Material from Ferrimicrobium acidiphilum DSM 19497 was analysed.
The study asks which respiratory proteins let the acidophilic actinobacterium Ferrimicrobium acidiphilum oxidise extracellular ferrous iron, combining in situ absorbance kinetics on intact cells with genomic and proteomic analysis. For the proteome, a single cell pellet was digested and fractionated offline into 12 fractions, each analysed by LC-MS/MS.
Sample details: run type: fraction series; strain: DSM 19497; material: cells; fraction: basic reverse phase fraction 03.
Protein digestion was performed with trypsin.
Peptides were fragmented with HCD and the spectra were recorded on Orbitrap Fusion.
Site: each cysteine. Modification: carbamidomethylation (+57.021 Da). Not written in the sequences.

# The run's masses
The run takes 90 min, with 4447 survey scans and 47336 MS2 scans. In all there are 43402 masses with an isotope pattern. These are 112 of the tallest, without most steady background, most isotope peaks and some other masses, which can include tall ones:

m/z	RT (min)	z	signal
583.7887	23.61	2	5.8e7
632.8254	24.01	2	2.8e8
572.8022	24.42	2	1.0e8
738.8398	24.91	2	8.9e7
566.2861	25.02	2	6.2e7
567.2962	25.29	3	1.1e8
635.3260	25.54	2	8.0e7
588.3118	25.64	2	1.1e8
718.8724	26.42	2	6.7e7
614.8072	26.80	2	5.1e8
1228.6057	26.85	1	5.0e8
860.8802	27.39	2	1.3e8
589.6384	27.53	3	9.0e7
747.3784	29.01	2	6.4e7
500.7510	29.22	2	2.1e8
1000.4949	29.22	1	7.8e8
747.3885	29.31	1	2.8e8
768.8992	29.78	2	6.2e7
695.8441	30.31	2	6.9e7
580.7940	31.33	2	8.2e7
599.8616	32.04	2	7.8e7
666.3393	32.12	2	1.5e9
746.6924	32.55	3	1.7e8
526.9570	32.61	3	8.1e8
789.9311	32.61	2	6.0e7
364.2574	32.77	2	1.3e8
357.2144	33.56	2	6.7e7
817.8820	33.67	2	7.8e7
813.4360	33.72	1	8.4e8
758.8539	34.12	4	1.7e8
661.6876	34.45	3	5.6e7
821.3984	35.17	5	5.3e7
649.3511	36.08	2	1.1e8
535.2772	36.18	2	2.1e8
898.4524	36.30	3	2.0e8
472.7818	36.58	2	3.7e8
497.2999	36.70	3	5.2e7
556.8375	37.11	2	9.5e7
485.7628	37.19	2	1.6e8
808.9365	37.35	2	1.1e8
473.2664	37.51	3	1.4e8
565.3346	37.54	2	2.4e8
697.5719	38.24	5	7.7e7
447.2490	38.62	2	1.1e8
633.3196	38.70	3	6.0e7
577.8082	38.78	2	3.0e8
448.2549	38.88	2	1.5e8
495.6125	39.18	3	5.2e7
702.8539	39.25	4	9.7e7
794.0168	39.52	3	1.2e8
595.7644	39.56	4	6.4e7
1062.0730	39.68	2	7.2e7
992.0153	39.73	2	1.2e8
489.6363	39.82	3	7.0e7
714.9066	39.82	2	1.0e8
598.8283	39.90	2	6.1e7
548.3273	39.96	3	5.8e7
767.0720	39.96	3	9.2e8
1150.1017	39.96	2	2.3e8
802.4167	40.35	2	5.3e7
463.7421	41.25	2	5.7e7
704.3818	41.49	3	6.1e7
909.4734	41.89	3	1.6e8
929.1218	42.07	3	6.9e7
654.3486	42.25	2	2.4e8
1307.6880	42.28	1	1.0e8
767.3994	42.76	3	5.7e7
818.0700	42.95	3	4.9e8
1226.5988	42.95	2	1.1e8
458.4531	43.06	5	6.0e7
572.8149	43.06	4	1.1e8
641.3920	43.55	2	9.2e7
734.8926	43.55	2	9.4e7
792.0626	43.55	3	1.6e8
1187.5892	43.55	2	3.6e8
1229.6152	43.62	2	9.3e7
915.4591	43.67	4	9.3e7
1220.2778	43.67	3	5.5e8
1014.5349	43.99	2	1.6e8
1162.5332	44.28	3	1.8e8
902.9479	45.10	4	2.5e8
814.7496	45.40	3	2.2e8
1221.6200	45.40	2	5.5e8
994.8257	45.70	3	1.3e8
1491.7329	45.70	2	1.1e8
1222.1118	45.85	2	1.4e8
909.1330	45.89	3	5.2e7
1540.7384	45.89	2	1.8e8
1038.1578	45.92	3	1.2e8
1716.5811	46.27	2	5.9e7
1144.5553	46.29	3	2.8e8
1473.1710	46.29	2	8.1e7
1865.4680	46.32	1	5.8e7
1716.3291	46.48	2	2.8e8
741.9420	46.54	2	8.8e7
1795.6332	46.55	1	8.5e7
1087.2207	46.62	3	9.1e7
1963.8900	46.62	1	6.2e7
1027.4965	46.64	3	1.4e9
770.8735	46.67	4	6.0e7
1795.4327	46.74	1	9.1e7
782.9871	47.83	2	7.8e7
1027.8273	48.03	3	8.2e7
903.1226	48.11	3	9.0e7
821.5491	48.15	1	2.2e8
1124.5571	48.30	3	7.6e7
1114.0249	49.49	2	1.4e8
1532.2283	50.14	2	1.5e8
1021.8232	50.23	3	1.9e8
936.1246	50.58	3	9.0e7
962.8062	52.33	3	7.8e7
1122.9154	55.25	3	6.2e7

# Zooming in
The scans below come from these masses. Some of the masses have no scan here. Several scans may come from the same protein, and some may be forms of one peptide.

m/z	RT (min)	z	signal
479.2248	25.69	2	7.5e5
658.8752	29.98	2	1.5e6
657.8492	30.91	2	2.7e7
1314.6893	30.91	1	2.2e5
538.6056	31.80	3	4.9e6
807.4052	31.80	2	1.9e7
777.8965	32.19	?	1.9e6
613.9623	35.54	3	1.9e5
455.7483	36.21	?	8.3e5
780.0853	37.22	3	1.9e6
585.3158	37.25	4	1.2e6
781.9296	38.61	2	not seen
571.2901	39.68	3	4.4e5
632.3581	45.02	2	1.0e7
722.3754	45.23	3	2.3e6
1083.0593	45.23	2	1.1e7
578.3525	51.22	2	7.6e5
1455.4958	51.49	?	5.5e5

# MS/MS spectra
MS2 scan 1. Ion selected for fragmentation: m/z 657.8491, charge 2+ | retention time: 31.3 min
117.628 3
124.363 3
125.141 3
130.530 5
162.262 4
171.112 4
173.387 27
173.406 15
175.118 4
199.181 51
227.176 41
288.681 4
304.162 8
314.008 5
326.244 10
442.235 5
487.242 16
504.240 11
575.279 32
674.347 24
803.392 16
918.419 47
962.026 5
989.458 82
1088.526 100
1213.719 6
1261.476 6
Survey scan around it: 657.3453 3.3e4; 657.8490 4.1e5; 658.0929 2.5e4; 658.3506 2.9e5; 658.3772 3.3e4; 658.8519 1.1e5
Suggested sequence: LIVADEVAAEER
Conf.: 99%
Next best: none found
Ion assignments: 1088.53 -> y10; 989.46 -> y9; 199.18 -> a2; 918.42 -> y8; 227.18 -> b2; 575.28 -> y5; 674.35 -> y6; 803.39 -> y7; 504.24 -> y4; 326.24 -> b3; 304.16 -> y2; 175.12 -> y1; 171.11 -> VA internal

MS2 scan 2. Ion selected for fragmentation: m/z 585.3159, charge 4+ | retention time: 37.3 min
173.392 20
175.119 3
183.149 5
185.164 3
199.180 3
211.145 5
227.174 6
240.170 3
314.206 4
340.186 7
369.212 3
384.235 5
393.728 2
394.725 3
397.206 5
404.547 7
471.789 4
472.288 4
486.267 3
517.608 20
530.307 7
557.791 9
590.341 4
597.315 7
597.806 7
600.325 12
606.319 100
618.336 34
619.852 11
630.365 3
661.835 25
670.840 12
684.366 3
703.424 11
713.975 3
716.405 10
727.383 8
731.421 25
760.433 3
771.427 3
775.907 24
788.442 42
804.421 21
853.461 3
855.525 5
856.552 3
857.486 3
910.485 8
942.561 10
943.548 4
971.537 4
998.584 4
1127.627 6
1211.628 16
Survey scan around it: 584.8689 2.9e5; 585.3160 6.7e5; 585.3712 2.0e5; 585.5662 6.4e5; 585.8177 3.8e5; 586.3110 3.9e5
Suggested sequence: RQVFSIGPLEPGFGHSVGNALR
Conf.: 99%
Next best: none found
Ion assignments: 606.32 -> y12^2; 788.44 -> b7; 618.34 -> b5; 661.84 -> y13-H2O^2; 731.42 -> b6; 775.91 -> y15^2; 804.42 -> y16^2; 517.61 -> y15^3; 1211.63 -> y12; 600.33 -> b5-H2O; 670.84 -> y13^2; 703.42 -> a6; 716.41 -> y7; 557.79 -> y11^2; 910.49 -> y9; 727.38 -> y14^2; 597.32 -> y12-H2O^2; 530.31 -> y5; 404.55 -> y12^3; 340.19 -> PLE internal; 597.81 -> y12-NH3^2; 1127.63 -> b10; 211.15 -> PL internal; 397.21 -> GPLE internal; 384.24 -> b3; 183.15 -> PL-CO internal; 998.58 -> b9; 590.34 -> a5; 175.12 -> y1; 394.73 -> b7^2; 853.46 -> y8

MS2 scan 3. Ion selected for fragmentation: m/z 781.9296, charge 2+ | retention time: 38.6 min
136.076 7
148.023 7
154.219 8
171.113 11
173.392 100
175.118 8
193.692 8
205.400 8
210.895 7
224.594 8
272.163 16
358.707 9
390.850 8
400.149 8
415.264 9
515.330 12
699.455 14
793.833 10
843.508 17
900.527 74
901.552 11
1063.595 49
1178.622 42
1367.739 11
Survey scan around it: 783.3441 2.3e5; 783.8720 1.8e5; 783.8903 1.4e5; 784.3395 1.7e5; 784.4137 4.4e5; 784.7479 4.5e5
Suggested sequence: GLTLDYGGSALLVQR
Conf.: 99%
Next best: none found
Ion assignments: 900.53 -> y9; 1063.60 -> y10; 1178.62 -> y11; 843.51 -> y8; 272.16 -> b3; 699.46 -> y6; 515.33 -> y4; 171.11 -> b2; 175.12 -> y1; 136.08 -> Imm-Y

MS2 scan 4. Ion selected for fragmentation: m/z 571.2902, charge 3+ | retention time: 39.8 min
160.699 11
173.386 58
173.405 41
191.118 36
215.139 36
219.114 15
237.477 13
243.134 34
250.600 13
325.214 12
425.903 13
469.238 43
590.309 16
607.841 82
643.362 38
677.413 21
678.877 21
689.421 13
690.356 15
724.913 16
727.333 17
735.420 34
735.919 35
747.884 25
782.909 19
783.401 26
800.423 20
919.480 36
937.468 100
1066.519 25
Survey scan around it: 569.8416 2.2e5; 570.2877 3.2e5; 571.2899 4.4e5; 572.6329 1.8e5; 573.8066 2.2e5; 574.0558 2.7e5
Suggested sequence: FANSLLEPLWNRDH
Conf.: 99%
Next best: none found
Ion assignments: 937.47 -> y7; 469.24 -> y7^2; 191.12 -> a2; 1066.52 -> y8; 782.91 -> y13^2; 727.33 -> y5; 590.31 -> y9^2; 690.36 -> y11^2; 219.11 -> b2

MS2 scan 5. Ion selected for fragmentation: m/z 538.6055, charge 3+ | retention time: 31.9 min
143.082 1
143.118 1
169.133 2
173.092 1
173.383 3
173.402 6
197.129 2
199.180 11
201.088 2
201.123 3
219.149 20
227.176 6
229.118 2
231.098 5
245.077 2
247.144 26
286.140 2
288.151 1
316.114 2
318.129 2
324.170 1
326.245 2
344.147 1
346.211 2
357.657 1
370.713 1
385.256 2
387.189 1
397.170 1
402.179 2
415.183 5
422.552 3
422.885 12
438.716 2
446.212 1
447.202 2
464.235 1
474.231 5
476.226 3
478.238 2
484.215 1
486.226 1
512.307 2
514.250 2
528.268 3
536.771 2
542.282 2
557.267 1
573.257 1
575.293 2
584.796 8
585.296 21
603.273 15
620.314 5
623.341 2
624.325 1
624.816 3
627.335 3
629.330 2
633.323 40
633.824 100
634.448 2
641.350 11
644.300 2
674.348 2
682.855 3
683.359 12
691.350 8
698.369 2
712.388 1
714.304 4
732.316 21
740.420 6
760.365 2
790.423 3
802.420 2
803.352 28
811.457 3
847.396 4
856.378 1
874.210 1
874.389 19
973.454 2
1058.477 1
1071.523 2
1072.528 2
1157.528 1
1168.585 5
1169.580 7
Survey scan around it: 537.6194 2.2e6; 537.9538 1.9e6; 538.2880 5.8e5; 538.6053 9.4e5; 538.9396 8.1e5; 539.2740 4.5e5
Relative to scan 1, this peptide measures about 299.11 Da heavier. Recurring here: scan 1's b2 and b3. Shifted by that mass: that scan's y1 to 474.23 (y4 here), y2 to 603.27 (y5 here), y4 to 803.35 (y7 here), y5 to 874.39 (y8 here), y6 to 973.45 (y9 here).
Suggested sequence: LIVADEVAAEERSPD
Conf.: 99%
Next best: none found
Ion assignments: 803.35 -> y7; 732.32 -> y6; 874.39 -> y8; 603.27 -> y5; 683.36 -> b13-H2O^2; 641.35 -> b6; 199.18 -> a2; 227.18 -> b2; 740.42 -> b7; 415.18 -> VADE internal; 231.10 -> y2; 474.23 -> y4; 714.30 -> y6-H2O; 811.46 -> b8; 973.45 -> y9; 316.11 -> ADE internal; 512.31 -> b5; 286.14 -> VAD internal; 326.25 -> b3; 623.34 -> b6-H2O; 402.18 -> y7^2; 318.13 -> y3; 344.15 -> DEV internal; 357.66 -> y6-H2O^2; 856.38 -> y8-H2O

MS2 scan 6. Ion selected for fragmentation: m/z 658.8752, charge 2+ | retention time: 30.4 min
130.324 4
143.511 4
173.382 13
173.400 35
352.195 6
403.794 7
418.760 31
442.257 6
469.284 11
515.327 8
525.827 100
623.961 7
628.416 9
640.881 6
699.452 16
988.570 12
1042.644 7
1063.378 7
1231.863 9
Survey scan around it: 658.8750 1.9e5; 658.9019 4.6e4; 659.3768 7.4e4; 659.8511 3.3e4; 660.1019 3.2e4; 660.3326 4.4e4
Suggested sequence: no confident match

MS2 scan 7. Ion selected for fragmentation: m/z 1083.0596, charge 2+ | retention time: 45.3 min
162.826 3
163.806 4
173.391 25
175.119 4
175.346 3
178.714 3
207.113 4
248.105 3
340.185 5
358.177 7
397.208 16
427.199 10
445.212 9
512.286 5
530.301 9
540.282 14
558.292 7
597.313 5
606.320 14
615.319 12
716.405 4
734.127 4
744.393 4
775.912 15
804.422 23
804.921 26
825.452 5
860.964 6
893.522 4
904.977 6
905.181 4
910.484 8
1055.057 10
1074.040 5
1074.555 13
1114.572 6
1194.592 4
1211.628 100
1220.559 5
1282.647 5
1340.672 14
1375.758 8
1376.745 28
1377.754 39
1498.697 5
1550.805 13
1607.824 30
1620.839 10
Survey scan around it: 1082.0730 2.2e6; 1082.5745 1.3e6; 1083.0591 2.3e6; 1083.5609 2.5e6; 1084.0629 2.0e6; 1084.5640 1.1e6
Against scan 2, this peptide measures about 173.13 Da lighter. The peaks in common include that scan's y1, y5, y7, y9, y12, y12^2, y15^2 and y16^2. Shifted by that mass: scan 2's b5 to 445.21 (b4 here), b6 to 558.29 (b5 here), b7 to 615.32 (b6 here), b9 to 825.45 (b8 here).
Suggested sequence: (pyro)-QVFSIGPLEPGFGHSVGNALR
Conf.: 99%
Next best: none found
Ion assignments: 1211.63 -> y12; 1607.82 -> y16; 804.92 -> y16^2+i; 804.42 -> y16^2; 397.21 -> GPLE internal; 775.91 -> y15^2; 1340.67 -> y13; 540.28 -> b5-H2O; 606.32 -> y12^2; 1550.81 -> y15; 1074.56 -> prec-NH3^2; 615.32 -> b6; 427.20 -> b4-H2O; 445.21 -> b4; 530.30 -> y5; 910.48 -> y9; 358.18 -> b3; 558.29 -> b5; 1114.57 -> y11; 860.96 -> y17^2; 340.19 -> PLE internal; 597.31 -> b6-H2O; 1074.04 -> prec-H2O^2; 825.45 -> b8; 716.41 -> y7; 1194.59 -> y12-NH3; 175.12 -> y1

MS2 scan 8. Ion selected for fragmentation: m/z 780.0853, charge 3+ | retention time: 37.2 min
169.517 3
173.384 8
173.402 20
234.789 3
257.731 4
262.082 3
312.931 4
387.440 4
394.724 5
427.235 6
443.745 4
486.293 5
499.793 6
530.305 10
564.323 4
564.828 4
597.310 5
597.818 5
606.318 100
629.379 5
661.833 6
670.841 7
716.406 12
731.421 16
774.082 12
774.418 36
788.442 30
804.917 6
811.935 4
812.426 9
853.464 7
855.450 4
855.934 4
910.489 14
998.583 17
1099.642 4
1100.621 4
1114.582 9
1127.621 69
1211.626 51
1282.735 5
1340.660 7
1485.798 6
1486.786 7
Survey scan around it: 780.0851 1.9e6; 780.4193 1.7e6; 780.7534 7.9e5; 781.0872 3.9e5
The same neutral mass as scan 2, at another charge and at about the same time. Shared peaks include that scan's b10, y5, y7, y8, y9, y12, y12^2 and y13^2.
Suggested sequence: RQVFSIGPLEPGFGHSVGNALR
Conf.: 90%
Next best: none found
Ion assignments: 606.32 -> y12^2; 1127.62 -> b10; 1211.63 -> y12; 774.42 -> prec-NH3^3; 788.44 -> b7; 998.58 -> b9; 731.42 -> b6; 910.49 -> y9; 774.08 -> prec-H2O^3; 716.41 -> y7; 530.31 -> y5; 1114.58 -> y11; 670.84 -> y13^2; 853.46 -> y8; 1340.66 -> y13; 1485.80 -> b14; 427.24 -> y8^2; 499.79 -> b9^2; 661.83 -> y13-H2O^2; 629.38 -> y6; 597.31 -> y12-H2O^2; 394.72 -> b7^2; 855.45 -> b16^2; 564.83 -> b10^2+i; 811.94 -> b15^2; 564.32 -> b10^2

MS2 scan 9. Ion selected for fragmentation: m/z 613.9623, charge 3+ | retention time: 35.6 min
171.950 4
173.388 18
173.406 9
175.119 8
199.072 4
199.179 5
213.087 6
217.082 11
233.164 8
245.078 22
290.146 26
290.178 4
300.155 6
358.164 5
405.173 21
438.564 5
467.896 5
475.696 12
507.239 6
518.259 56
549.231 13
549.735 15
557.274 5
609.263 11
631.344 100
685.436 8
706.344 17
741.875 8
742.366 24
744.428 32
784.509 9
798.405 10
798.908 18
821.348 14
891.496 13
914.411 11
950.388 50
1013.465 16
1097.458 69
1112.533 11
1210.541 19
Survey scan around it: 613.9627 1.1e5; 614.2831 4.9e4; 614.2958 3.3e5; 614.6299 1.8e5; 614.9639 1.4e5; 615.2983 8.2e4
Suggested sequence: DELADALVVADHDDSVR
Conf.: 90%
Next best: none found
Ion assignments: 245.08 -> b2; 798.91 -> y15^2+i; 706.34 -> y13^2; 1013.47 -> y9; 1112.53 -> b11; 914.41 -> y8; 217.08 -> a2; 798.41 -> y15^2; 741.88 -> y14^2; 175.12 -> y1; 507.24 -> y9^2; 358.16 -> b3

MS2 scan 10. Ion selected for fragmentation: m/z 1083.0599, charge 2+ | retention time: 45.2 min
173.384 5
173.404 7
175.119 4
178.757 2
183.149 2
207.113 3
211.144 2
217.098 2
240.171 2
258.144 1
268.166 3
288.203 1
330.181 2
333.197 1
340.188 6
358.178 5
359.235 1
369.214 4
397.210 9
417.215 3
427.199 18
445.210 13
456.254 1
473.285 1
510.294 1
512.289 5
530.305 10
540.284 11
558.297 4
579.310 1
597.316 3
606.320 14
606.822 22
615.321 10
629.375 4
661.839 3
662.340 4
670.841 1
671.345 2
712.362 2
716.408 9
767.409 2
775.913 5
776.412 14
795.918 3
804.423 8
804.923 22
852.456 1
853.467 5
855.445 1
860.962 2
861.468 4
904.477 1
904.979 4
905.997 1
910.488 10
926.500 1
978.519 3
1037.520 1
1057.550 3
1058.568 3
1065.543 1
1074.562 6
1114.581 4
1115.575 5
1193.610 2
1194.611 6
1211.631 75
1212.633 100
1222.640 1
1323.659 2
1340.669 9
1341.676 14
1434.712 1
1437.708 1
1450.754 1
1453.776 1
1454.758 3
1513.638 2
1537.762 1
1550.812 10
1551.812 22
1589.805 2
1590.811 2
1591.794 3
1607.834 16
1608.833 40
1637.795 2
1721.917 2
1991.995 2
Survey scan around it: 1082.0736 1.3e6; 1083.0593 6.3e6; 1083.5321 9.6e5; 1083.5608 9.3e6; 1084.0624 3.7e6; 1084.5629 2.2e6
Same precursor as scan 7 and at about the same time. The peaks in common include that scan's y12, y12^2, y13, y15, y15^2, y16, y16^2 and y17^2.
Suggested sequence: (pyro)-QVFSIGPLEPGFGHSVGNALR
Conf.: 99%
Next best: none found
Ion assignments: 1212.63 -> y12+i; 1211.63 -> y12; 427.20 -> b4-H2O; 1607.83 -> y16; 1341.68 -> y13+i; 606.32 -> y12^2; 445.21 -> b4; 540.28 -> b5-H2O; 615.32 -> b6; 1550.81 -> y15; 530.31 -> y5; 910.49 -> y9; 397.21 -> GPLE internal; 1340.67 -> y13; 716.41 -> y7; 804.42 -> y16^2; 1074.56 -> prec-NH3^2; 340.19 -> PLE internal; 1194.61 -> y12-NH3; 358.18 -> b3; 775.91 -> y15^2; 853.47 -> y8; 1115.58 -> y11+i; 861.47 -> y17^2+i; 629.38 -> y6; 1114.58 -> y11; 175.12 -> y1; 558.30 -> b5; 662.34 -> y13-H2O^2+i; 268.17 -> IGP internal; 661.84 -> y13-H2O^2; 597.32 -> y12-H2O^2; 417.22 -> a4; 1057.55 -> y10; 1590.81 -> y16-NH3; 183.15 -> PL-CO internal; 211.14 -> PL internal; 1323.66 -> y13-NH3; 671.35 -> y13^2+i; 1589.81 -> y16-H2O; 860.96 -> y17^2; 1193.61 -> y12-H2O; 712.36 -> b7; 330.18 -> a3; 1453.78 -> y14; 670.84 -> y13^2; 473.29 -> y4; 852.46 -> y17-NH3^2; 456.25 -> y4-NH3; 258.14 -> SIG internal; 288.20 -> y2; 904.48 -> y18^2

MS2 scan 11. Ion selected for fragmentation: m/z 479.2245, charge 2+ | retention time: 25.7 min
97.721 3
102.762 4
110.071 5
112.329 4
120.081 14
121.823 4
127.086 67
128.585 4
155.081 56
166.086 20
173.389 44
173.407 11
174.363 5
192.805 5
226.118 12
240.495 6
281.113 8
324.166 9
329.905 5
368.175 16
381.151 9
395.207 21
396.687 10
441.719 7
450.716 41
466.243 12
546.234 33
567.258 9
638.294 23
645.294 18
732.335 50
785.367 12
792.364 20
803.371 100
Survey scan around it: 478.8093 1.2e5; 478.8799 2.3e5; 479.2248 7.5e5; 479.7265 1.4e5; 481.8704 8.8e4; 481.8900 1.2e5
Suggested sequence: GPASVHAGDF
Conf.: 99%
Next best: none found
Ion assignments: 803.37 -> y8; 127.09 -> a2; 155.08 -> b2; 732.34 -> y7; 450.72 -> y9^2; 546.23 -> y5; 395.21 -> ASVH internal; 166.09 -> y1; 792.36 -> b9; 645.29 -> y6; 120.08 -> Imm-F; 785.37 -> y8-H2O; 226.12 -> b3; 396.69 -> b9^2; 324.17 -> SVH internal; 381.15 -> HAGD internal; 281.11 -> y2; 110.07 -> Imm-H

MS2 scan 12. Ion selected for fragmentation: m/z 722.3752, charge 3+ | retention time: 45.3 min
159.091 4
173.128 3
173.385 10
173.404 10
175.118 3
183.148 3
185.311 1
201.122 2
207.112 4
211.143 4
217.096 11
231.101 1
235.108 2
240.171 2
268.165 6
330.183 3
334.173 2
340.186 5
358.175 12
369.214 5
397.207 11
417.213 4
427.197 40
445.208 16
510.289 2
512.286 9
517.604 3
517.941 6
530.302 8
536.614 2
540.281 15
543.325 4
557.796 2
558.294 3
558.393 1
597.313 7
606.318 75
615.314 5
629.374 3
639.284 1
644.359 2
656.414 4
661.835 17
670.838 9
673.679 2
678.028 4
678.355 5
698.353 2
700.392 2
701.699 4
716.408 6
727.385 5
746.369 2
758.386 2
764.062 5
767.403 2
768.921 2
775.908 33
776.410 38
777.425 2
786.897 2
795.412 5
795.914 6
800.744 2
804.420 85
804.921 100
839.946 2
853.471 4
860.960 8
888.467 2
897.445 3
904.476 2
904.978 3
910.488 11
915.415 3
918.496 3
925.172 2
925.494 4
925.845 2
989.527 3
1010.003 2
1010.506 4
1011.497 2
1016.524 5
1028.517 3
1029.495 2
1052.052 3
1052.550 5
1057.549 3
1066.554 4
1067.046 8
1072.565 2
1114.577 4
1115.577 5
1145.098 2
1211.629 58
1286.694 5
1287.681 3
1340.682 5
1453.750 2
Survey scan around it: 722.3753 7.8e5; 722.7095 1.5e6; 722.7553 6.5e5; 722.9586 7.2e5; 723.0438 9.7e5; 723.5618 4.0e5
The same neutral mass as scan 7, at another charge and at about the same time. Shared peaks include that scan's y9, y11, y12, y12^2, y13, y15^2, y16^2 and y17^2.
Suggested sequence: (pyro)-QVFSIGPLEPGFGHSVGNALR
Conf.: 99%
Next best: none found
Ion assignments: 804.92 -> y16^2+i; 804.42 -> y16^2; 606.32 -> y12^2; 1211.63 -> y12; 427.20 -> b4-H2O; 776.41 -> y15^2+i; 775.91 -> y15^2; 661.84 -> y13-H2O^2; 445.21 -> b4; 540.28 -> b5-H2O; 358.18 -> b3; 217.10 -> FS-H2O internal; 397.21 -> GPLE internal; 910.49 -> y9; 670.84 -> y13^2; 860.96 -> y17^2; 530.30 -> y5; 268.17 -> IGP internal; 716.41 -> y7; 795.91 -> y16-NH3^2; 795.41 -> y16-H2O^2; 340.19 -> PLE internal; 1340.68 -> y13; 1115.58 -> y11+i; 615.31 -> b6; 727.39 -> y14^2; 853.47 -> y8; 1114.58 -> y11; 207.11 -> FS-CO internal; 417.21 -> a4; 211.14 -> PL internal; 558.29 -> b5; 904.98 -> y18^2+i; 629.37 -> y6; 173.13 -> SI-CO internal; 1057.55 -> y10; 330.18 -> a3; 183.15 -> PL-CO internal; 175.12 -> y1; 767.40 -> y15-NH3^2; 1453.75 -> y14; 235.11 -> FS internal; 201.12 -> SI internal; 557.80 -> y11^2; 904.48 -> y18^2; 334.17 -> VFS internal

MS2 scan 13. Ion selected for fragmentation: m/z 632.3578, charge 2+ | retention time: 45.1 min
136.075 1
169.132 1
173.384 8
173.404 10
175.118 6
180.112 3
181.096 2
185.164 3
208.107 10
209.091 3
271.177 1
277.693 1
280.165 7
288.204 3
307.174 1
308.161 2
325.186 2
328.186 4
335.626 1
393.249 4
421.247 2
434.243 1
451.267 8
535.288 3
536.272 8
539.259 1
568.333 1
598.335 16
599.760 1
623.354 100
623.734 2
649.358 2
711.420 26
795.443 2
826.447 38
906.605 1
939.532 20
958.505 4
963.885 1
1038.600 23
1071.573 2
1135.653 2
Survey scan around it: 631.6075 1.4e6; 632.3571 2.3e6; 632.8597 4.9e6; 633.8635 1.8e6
Suggested sequence: QPVLDLFYLR
Conf.: 99%
Next best: none found
Ion assignments: 623.35 -> prec-H2O^2; 826.45 -> y6; 711.42 -> y5; 1038.60 -> y8; 939.53 -> y7; 598.34 -> y4; 208.11 -> b2-H2O; 451.27 -> y3; 536.27 -> b5-NH3; 175.12 -> y1; 328.19 -> VLD internal; 958.51 -> b8-H2O; 209.09 -> b2-NH3; 535.29 -> b5-H2O; 288.20 -> y2; 795.44 -> b7-H2O; 421.25 -> b4-NH3; 1135.65 -> y9; 649.36 -> b6-NH3; 308.16 -> b3-NH3; 325.19 -> b3; 568.33 -> y9^2; 307.17 -> b3-H2O; 434.24 -> y3-NH3; 271.18 -> y2-NH3; 136.08 -> Imm-Y

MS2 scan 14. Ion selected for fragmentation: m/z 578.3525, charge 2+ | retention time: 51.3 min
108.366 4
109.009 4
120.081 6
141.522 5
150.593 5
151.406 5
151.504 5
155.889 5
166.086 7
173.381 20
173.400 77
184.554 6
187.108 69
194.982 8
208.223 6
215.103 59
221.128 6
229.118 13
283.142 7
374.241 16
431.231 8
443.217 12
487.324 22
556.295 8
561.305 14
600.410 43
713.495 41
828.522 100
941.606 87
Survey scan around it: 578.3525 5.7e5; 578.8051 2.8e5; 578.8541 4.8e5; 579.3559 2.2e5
Suggested sequence: DVIDIILNLK
Conf.: 99%
Next best: none found
Ion assignments: 828.52 -> y7; 941.61 -> y8; 187.11 -> a2; 215.10 -> b2; 600.41 -> y5; 713.50 -> y6; 487.32 -> y4; 374.24 -> y3; 229.12 -> ID internal; 443.22 -> b4; 556.30 -> b5

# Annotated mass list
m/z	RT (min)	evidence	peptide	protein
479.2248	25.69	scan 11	GPASVHAGDF	rpoA
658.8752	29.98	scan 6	no label	-
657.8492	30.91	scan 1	LIVADEVAAEER	rpoA
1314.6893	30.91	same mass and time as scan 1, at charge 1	LIVADEVAAEER	rpoA
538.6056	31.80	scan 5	LIVADEVAAEERSPD	rpoA
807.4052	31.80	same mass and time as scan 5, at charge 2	LIVADEVAAEERSPD	rpoA
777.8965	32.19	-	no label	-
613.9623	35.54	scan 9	DELADALVVADHDDSVR	menB2
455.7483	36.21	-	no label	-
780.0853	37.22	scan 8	RQVFSIGPLEPGFGHSVGNALR	rpoA
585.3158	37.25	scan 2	RQVFSIGPLEPGFGHSVGNALR	rpoA
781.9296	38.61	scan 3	GLTLDYGGSALLVQR	menB2
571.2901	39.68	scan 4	FANSLLEPLWNRDH	zwf2
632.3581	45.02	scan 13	QPVLDLFYLR	zwf2
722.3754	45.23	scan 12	(pyro)-QVFSIGPLEPGFGHSVGNALR	rpoA
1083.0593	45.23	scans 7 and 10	(pyro)-QVFSIGPLEPGFGHSVGNALR	rpoA
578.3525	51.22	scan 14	DVIDIILNLK	rpoA
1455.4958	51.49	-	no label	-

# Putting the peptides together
- Scans 1, 2, 5, 7, 8, 10, 11, 12 and 14: 6 peptides of DNA-directed RNA polymerase subunit alpha (rpoA, A0A0D8FWV2). These scans cover residues 19-40, 73-82, 102-111 and 232-246 of its 312 residues.
- Scans 3 and 9: 2 peptides of 1,4-dihydroxy-2-naphthoyl-CoA synthase (menB2, A0A0D8FPT0). These scans cover residues 32-48 and 134-148 of its 244 residues.
- Scans 4 and 13: 2 peptides of Glucose-6-phosphate 1-dehydrogenase (zwf2, A0A0D8FTF9). These scans cover residues 184-207 of its 471 residues.